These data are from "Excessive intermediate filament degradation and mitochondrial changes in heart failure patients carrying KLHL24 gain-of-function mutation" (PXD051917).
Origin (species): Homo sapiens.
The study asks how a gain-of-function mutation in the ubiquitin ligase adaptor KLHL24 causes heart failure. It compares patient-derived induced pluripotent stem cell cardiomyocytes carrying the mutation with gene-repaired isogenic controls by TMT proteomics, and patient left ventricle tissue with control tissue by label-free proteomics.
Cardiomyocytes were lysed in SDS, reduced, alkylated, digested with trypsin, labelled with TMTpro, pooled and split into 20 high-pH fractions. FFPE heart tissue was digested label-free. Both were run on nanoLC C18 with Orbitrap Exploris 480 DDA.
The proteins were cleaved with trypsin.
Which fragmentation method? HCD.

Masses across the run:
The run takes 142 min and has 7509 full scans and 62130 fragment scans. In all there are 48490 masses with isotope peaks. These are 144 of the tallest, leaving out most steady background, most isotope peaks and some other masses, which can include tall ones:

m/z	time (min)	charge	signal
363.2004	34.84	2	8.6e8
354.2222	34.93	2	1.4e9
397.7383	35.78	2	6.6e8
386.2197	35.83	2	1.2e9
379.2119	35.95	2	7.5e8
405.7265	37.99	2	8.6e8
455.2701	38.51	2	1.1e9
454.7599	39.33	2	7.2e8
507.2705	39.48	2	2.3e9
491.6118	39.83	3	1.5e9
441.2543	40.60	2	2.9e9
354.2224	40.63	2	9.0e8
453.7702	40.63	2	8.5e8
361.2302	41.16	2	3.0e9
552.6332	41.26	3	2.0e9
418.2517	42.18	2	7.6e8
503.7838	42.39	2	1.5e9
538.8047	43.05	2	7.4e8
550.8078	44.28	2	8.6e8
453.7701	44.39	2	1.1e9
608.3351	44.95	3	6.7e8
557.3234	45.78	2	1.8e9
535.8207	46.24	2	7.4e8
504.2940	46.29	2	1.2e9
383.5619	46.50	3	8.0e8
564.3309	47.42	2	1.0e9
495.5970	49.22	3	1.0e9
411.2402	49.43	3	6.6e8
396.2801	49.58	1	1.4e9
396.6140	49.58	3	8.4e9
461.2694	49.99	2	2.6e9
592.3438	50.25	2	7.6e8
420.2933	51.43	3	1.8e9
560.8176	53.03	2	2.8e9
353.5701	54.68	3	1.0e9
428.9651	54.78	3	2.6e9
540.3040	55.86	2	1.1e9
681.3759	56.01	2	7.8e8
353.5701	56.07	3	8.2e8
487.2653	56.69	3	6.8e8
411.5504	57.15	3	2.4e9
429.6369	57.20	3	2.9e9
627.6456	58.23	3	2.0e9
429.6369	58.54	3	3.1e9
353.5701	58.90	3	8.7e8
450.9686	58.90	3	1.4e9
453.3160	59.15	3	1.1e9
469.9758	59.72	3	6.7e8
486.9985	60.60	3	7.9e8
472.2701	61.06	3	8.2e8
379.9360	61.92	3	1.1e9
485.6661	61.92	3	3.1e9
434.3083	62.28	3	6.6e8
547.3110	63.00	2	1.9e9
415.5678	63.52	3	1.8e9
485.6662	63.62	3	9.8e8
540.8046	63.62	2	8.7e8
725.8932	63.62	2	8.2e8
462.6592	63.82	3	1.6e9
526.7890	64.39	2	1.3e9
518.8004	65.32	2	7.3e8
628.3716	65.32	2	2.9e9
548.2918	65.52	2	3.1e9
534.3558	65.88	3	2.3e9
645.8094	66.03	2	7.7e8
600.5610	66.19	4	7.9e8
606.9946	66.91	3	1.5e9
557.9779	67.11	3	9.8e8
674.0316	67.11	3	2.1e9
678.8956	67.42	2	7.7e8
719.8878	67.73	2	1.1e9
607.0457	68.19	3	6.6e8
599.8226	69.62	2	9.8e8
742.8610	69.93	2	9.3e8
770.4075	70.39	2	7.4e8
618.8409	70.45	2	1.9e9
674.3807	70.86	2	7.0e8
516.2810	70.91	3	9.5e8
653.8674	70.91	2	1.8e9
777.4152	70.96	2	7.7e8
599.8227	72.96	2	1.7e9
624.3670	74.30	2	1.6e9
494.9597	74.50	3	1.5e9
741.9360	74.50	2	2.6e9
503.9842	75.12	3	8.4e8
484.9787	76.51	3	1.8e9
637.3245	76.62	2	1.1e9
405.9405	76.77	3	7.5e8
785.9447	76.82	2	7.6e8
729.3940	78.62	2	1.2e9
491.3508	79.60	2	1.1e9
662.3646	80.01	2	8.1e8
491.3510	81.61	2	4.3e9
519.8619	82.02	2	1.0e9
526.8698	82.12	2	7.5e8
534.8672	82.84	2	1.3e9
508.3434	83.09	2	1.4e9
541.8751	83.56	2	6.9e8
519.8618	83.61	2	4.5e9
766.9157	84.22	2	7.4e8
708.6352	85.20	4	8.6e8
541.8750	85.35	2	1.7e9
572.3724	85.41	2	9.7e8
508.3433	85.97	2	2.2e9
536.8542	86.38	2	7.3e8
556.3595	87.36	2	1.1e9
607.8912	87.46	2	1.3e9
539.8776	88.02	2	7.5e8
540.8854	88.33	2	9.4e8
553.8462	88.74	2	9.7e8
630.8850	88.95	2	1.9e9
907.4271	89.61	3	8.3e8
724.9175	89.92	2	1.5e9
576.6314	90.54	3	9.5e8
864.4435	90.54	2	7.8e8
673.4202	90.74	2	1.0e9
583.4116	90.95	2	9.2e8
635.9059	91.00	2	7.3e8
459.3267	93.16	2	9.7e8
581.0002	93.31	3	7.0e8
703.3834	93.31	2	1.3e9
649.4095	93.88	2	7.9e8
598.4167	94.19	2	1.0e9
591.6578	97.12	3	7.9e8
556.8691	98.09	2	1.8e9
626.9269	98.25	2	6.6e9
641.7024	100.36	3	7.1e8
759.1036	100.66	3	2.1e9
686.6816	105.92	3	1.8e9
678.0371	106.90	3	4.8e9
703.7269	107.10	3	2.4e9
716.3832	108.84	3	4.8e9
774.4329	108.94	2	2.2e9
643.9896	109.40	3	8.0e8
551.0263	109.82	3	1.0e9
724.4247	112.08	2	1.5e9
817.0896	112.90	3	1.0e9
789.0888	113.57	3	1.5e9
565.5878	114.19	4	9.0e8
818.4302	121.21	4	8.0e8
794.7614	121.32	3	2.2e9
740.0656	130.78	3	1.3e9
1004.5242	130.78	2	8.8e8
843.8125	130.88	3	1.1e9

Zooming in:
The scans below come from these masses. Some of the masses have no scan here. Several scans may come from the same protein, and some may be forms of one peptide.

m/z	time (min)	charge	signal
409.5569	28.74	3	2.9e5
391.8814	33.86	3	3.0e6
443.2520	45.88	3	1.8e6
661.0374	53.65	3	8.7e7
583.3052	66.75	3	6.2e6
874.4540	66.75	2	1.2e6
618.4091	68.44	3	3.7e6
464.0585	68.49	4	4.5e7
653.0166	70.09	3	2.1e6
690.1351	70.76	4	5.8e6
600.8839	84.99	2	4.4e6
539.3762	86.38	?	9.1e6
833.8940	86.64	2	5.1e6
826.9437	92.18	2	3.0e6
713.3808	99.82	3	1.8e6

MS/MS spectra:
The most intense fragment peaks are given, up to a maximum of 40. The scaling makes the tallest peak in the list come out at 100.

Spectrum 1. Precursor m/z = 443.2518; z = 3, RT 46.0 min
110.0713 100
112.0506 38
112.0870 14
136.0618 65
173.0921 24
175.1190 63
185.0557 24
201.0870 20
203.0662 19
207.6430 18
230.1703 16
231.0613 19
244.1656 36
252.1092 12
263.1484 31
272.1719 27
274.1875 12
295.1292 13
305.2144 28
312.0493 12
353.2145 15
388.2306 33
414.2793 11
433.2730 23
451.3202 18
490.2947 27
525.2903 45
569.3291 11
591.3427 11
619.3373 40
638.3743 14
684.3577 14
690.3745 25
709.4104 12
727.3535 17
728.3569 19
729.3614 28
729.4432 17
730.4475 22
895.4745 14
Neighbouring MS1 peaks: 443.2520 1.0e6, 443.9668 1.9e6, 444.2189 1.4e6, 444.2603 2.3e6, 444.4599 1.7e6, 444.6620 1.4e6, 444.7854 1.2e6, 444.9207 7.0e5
Best match: [TMTpro]-QGEALHNVR
Est. probability: 99%
Protein: Anoctamin-8 (ANO8, Q9HCE9)
Assigned peaks: 110.0713 (imm H) | 175.1190 (y1) | 525.2903 (y4) | 619.3373 (b3) | 388.2306 (y3) | 263.1484 (y4²⁺) | 305.2144 (intact tag) | 490.2947 (b2) | 690.3745 (b4) | 173.0921 (internal EA-CO) | 433.2730 (b1) | 201.0870 (internal EA) | 112.0870 (imm R-NH3) | 638.3743 (y5) | 895.4745 (y8) | 709.4104 (y6) | 252.1092 (internal HN) | 274.1875 (y2) | 591.3427 (a3)

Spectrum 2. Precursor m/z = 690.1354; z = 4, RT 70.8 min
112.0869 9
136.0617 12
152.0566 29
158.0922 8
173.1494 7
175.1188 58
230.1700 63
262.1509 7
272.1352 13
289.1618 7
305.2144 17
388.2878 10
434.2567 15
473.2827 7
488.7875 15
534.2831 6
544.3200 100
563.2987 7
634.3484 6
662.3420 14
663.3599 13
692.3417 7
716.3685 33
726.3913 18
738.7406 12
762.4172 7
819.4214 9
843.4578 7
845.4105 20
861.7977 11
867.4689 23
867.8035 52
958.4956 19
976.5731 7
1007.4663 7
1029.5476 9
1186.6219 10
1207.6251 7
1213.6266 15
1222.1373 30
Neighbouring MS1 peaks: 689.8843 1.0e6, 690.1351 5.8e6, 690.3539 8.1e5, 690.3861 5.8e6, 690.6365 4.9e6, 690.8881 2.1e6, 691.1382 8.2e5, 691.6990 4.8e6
Best match: [TMTpro]-EEEK[TMTpro]NEK[TMTpro]LEGDAALNR
Est. probability: 99%
Protein: Protein SGT1 homolog (SUGT1, Q9Y2Z0)
Assigned peaks: 544.3200 (y5) | 175.1188 (y1) | 716.3685 (y7) | 845.4105 (y8) | 958.4956 (y9) | 305.2144 (intact tag) | 434.2567 (b1) | 272.1352 (y2-NH3) | 738.7406 (b11³⁺) | 112.0869 (imm R-NH3) | 158.0922 (y1-NH3) | 762.4172 (b12³⁺) | 289.1618 (y2) | 473.2827 (y4) | 692.3417 (b3) | 563.2987 (b2)

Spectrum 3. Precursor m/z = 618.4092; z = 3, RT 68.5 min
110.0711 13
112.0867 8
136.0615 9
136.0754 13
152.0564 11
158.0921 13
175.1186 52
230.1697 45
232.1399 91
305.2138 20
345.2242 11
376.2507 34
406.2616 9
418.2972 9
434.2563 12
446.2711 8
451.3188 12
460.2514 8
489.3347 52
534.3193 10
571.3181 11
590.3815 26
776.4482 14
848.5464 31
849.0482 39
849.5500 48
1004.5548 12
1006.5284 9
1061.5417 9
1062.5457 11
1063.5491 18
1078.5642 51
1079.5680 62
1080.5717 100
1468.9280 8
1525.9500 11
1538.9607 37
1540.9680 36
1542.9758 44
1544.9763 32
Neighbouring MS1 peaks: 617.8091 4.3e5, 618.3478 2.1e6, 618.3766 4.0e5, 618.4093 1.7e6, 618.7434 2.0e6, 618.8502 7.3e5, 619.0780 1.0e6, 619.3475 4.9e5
Best match: [TMTpro]-LK[TMTpro]K[TMTpro]PEAVR
Est. probability: 90%
Protein: Protein SGT1 homolog (SUGT1, Q9Y2Z0)
Assigned peaks: 175.1186 (y1) | 305.2138 (intact tag) | 158.0921 (y1-NH3) | 571.3181 (y5) | 345.2242 (y3) | 418.2972 (b1) | 112.0867 (imm R-NH3)

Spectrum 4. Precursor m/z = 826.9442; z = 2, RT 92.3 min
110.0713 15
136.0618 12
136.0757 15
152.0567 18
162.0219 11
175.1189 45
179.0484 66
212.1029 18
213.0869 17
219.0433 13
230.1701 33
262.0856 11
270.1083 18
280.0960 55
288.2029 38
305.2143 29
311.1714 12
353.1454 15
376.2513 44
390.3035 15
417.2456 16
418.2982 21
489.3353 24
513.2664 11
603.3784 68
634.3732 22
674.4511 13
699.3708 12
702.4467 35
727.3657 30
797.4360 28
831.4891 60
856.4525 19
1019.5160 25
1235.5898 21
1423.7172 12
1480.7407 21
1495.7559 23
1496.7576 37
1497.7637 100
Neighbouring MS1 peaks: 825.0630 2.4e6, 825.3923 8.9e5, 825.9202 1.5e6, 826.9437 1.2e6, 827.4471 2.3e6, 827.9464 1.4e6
Best match: [TMTpro]-LSEYPNVEELR
Est. probability: 99%
Protein: Rho guanine nucleotide exchange factor 12 (ARHGEF12, Q9NZN5)
Assigned peaks: 175.1189 (y1) | 288.2029 (y2) | 305.2143 (intact tag) | 797.4360 (b4) | 1019.5160 (y8) | 634.3732 (b3) | 1235.5898 (y10) | 418.2982 (b1) | 856.4525 (y7) | 417.2456 (y3) | 136.0757 (imm Y) | 390.3035 (a1) | 311.1714 (internal PNV)

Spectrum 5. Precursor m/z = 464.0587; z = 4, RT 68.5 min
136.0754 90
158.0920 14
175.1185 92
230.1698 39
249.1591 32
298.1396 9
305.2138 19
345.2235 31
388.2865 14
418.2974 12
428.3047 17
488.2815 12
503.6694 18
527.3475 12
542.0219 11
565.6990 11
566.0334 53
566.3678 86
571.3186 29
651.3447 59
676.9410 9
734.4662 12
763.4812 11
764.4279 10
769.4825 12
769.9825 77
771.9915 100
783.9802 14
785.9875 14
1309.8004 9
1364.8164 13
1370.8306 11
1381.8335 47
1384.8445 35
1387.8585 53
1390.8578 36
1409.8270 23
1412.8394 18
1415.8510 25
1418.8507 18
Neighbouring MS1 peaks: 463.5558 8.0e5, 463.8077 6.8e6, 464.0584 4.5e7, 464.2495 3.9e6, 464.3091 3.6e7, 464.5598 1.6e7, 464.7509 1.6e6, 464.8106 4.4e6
Same neutral mass as scan 3, at another charge and at about the same time. The peaks in common include scan 3's b1, y1, y3 and y5.
Best match: [TMTpro]-LK[TMTpro]K[TMTpro]PEAVR
Est. probability: 98%
Protein: Protein SGT1 homolog (SUGT1, Q9Y2Z0)
Assigned peaks: 175.1185 (y1) | 345.2235 (y3) | 571.3186 (y5) | 305.2138 (intact tag) | 503.6694 (b5³⁺) | 428.3047 (b3³⁺) | 158.0920 (y1-NH3) | 527.3475 (b6³⁺) | 418.2974 (b1)

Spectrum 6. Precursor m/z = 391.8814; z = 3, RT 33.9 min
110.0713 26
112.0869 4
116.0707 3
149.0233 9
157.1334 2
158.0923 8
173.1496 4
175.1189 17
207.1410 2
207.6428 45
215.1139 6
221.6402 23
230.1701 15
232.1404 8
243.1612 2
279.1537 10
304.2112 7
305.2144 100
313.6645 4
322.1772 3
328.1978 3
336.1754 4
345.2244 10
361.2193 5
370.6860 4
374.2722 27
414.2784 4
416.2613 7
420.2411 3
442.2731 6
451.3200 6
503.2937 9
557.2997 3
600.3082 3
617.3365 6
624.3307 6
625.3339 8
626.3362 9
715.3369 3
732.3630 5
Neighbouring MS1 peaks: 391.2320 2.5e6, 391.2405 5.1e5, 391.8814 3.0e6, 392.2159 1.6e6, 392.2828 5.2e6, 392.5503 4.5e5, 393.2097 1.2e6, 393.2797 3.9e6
Best match: [TMTpro]-HDNSAIGR
Est. probability: 99%
Protein: Rho guanine nucleotide exchange factor 12 (ARHGEF12, Q9NZN5)
Assigned peaks: 305.2144 (intact tag) | 110.0713 (imm H) | 221.6402 (b1²⁺) | 175.1189 (y1) | 279.1537 (b2²⁺) | 345.2244 (y3) | 503.2937 (y5) | 158.0923 (y1-NH3) | 232.1404 (y2) | 416.2613 (y4) | 215.1139 (y2-NH3) | 442.2731 (b1) | 617.3365 (y6) | 732.3630 (y7) | 112.0869 (imm R-NH3) | 336.1754 (b3²⁺) | 414.2784 (a1) | 370.6860 (b4-H2O²⁺) | 557.2997 (b2) | 328.1978 (y3-NH3) | 600.3082 (y6-NH3) | 715.3369 (y7-NH3)

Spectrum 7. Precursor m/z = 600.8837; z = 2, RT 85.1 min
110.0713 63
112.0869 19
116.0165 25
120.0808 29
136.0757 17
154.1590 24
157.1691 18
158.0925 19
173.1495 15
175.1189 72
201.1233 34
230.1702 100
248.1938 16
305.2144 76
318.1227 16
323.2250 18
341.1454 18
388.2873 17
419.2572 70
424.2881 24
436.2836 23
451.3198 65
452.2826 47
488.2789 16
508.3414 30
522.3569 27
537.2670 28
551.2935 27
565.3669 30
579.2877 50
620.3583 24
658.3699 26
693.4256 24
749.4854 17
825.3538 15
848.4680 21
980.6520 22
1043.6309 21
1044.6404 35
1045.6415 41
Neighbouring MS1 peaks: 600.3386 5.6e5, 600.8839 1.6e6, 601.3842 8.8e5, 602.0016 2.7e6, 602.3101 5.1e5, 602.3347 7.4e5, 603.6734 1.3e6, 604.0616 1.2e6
Best match: QIIPLQGK[TMTpro]
Est. probability: 90%
Protein: Anoctamin-8 (ANO8, Q9HCE9)
Assigned peaks: 305.2144 (intact tag) | 451.3198 (y1) | 452.2826 (b4) | 508.3414 (y2) | 565.3669 (b5) | 693.4256 (b6) | 424.2881 (a4) | 749.4854 (y4)

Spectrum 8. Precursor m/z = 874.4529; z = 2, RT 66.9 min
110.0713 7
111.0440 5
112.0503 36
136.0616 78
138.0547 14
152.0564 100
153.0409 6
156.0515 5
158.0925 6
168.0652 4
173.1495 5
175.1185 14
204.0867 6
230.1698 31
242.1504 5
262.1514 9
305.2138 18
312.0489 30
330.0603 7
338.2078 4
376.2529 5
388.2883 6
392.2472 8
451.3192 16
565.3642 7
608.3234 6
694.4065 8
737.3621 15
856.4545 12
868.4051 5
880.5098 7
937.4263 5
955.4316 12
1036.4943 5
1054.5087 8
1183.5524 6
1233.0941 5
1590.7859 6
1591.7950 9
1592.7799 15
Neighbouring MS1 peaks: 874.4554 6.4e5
Best match: [TMTpro]-SSEEMSVENK[TMTpro]
Est. probability: 99%
Protein: Serine/threonine-protein phosphatase 4 regulatory subunit 1 (PPP4R1, Q8TF05)
Assigned peaks: 305.2138 (intact tag) | 451.3192 (y1) | 737.3621 (b4) | 955.4316 (b6) | 694.4065 (y3) | 1054.5087 (b7) | 392.2472 (b1) | 880.5098 (y5) | 565.3642 (y2) | 608.3234 (b3) | 1183.5524 (b8) | 1036.4943 (b7-H2O) | 937.4263 (b6-H2O) | 868.4051 (b5)

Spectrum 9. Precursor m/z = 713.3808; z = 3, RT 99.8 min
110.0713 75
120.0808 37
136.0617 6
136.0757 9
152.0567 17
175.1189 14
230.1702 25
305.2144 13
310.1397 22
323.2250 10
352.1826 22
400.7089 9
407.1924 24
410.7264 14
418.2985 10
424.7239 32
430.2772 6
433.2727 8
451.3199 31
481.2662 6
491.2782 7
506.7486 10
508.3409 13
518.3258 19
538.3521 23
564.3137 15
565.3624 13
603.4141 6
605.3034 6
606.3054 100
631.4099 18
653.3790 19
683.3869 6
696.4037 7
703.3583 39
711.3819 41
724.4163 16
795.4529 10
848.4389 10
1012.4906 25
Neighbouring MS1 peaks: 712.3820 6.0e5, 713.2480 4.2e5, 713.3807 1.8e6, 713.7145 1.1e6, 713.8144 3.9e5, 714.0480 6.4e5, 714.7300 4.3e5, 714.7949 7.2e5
Best match: [TMTpro]-GEDPPPDIFAAADSK[TMTpro]
Est. probability: 99%
Protein: AT-rich interactive domain-containing protein 1A (ARID1A, O14497)
Assigned peaks: 606.3054 (b3) | 703.3583 (b4) | 120.0808 (imm F) | 451.3199 (y1) | 1012.4906 (b7) | 407.1924 (internal DPPP) | 538.3521 (y2) | 310.1397 (internal DPP) | 653.3790 (y3) | 724.4163 (y4) | 305.2144 (intact tag) | 795.4529 (y5) | 491.2782 (b2)
Apparently also in the isolation window: [TMTpro]-QMFHIITGPNMGGK[TMTpro] [z=3] - 508.3409 (y2) | 564.3137 (b2) | 565.3624 (y3) | 696.4037 (y4) | 711.3819 (b3) | 848.4389 (b4)

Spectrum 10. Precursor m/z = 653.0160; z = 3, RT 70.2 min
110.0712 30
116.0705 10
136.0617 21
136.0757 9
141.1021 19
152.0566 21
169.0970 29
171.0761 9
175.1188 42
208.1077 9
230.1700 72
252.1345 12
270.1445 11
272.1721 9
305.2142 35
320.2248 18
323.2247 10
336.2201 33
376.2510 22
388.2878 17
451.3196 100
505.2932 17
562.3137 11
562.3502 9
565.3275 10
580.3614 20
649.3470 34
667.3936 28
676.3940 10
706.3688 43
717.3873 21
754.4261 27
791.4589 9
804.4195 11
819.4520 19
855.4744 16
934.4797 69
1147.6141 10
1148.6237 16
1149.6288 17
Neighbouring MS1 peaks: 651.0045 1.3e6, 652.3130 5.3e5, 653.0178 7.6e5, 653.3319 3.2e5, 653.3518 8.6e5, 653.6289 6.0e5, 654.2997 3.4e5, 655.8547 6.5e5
Best match: [TMTpro]-AEGSGLDPATSSEK[TMTpro]
Est. probability: 99%
Protein: Anoctamin-8 (ANO8, Q9HCE9)
Assigned peaks: 451.3196 (y1) | 934.4797 (b7) | 706.3688 (b5) | 305.2142 (intact tag) | 649.3470 (b4) | 169.0970 (internal PA) | 667.3936 (y3) | 754.4261 (y4) | 376.2510 (b1) | 580.3614 (y2) | 141.1021 (internal PA-CO) | 819.4520 (b6) | 505.2932 (b2) | 855.4744 (y5) | 252.1345 (internal PAT-H2O) | 562.3137 (b3) | 270.1445 (internal PAT) | 562.3502 (y2-H2O) | 791.4589 (a6)

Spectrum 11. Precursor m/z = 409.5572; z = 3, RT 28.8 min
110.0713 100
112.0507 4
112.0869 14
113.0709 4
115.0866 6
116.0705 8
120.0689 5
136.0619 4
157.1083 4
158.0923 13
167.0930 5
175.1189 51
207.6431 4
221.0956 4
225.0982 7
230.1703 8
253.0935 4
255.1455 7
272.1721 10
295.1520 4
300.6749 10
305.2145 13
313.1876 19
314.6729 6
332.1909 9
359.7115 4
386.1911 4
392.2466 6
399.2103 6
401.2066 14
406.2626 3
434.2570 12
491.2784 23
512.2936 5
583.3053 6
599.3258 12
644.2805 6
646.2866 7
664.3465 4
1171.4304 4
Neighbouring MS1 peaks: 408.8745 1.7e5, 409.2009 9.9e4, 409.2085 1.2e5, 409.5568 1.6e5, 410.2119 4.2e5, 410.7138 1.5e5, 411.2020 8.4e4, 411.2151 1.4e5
Best match: [TMTpro]-EGHSLSHR
Est. probability: 99%
Protein: Malonate--CoA ligase ACSF3, mitochondrial (ACSF3, Q4G176)
Assigned peaks: 110.0713 (imm H) | 175.1189 (y1) | 491.2784 (b2) | 112.0869 (imm R-NH3) | 158.0923 (y1-NH3) | 305.2145 (intact tag) | 434.2570 (b1) | 599.3258 (y5) | 225.0982 (internal HS) | 399.2103 (y3) | 314.6729 (b3²⁺) | 512.2936 (y4) | 157.1083 (y1-H2O) | 295.1520 (y2-NH3) | 406.2626 (a1)

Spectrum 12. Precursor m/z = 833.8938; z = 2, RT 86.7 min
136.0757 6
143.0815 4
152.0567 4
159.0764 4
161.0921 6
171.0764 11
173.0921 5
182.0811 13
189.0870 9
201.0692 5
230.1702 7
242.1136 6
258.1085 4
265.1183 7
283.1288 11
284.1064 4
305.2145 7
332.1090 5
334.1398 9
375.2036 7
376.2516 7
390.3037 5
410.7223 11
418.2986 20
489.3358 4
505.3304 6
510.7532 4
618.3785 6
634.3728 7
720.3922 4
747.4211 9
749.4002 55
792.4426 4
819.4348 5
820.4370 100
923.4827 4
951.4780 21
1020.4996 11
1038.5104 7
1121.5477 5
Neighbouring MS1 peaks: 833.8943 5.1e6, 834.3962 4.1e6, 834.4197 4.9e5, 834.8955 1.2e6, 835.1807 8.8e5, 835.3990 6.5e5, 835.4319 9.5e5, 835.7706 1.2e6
Best match: [TMTpro]-ISEDAMSTASSTY
Est. probability: 99%
Protein: Serine/threonine-protein phosphatase 4 regulatory subunit 1 (PPP4R1, Q8TF05)
Assigned peaks: 820.4370 (b5) | 749.4002 (b4) | 951.4780 (b6) | 418.2986 (b1) | 182.0811 (y1) | 171.0764 (internal ST-H2O) | 1020.4996 (b7-H2O) | 283.1288 (y2) | 189.0870 (internal ST) | 1038.5104 (b7) | 634.3728 (b3) | 265.1183 (y2-H2O) | 305.2145 (intact tag) | 505.3304 (b2) | 136.0757 (imm Y) | 161.0921 (internal ST-CO) | 1121.5477 (b8-H2O) | 390.3037 (a1) | 173.0921 (internal TA) | 332.1090 (internal SED) | 923.4827 (a6) | 792.4426 (a5) | 159.0764 (internal AS)

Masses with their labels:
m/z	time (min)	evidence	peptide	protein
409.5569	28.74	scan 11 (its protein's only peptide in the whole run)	[TMTpro]-EGHSLSHR	ACSF3 (rests on one peptide)
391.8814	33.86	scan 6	[TMTpro]-HDNSAIGR	ARHGEF12
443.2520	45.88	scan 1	[TMTpro]-QGEALHNVR	ANO8
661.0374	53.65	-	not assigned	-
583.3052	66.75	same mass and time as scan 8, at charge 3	[TMTpro]-SSEEMSVENK[TMTpro]	PPP4R1
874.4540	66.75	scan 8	[TMTpro]-SSEEMSVENK[TMTpro]	PPP4R1
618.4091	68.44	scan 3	[TMTpro]-LK[TMTpro]K[TMTpro]PEAVR	SUGT1
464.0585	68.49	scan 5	[TMTpro]-LK[TMTpro]K[TMTpro]PEAVR	SUGT1
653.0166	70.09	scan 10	[TMTpro]-AEGSGLDPATSSEK[TMTpro]	ANO8
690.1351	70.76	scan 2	[TMTpro]-EEEK[TMTpro]NEK[TMTpro]LEGDAALNR	SUGT1
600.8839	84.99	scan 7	QIIPLQGK[TMTpro]	ANO8
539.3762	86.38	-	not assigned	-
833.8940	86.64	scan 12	[TMTpro]-ISEDAMSTASSTY	PPP4R1
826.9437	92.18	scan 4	[TMTpro]-LSEYPNVEELR	ARHGEF12
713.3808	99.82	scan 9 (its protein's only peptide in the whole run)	[TMTpro]-GEDPPPDIFAAADSK[TMTpro]	ARID1A (rests on one peptide)

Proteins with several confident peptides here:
- Scans 1, 7 and 10: 3 peptides of Anoctamin-8 (ANO8, Q9HCE9). These scans cover residues 180-188, 932-945 and 980-987 of its 1232 residues.
- Scans 2, 3 and 5: 2 peptides of Protein SGT1 homolog (SUGT1, Q9Y2Z0). These scans cover residues 246-253 and 296-311 of its 365 residues.
- Scans 4 and 6: 2 peptides of Rho guanine nucleotide exchange factor 12 (ARHGEF12, Q9NZN5). These scans cover residues 610-617 and 1001-1011 of its 1544 residues.
- Scans 8 and 12: 2 peptides of Serine/threonine-protein phosphatase 4 regulatory subunit 1 (PPP4R1, Q8TF05). These scans cover residues 338-347 and 938-950 of its 950 residues.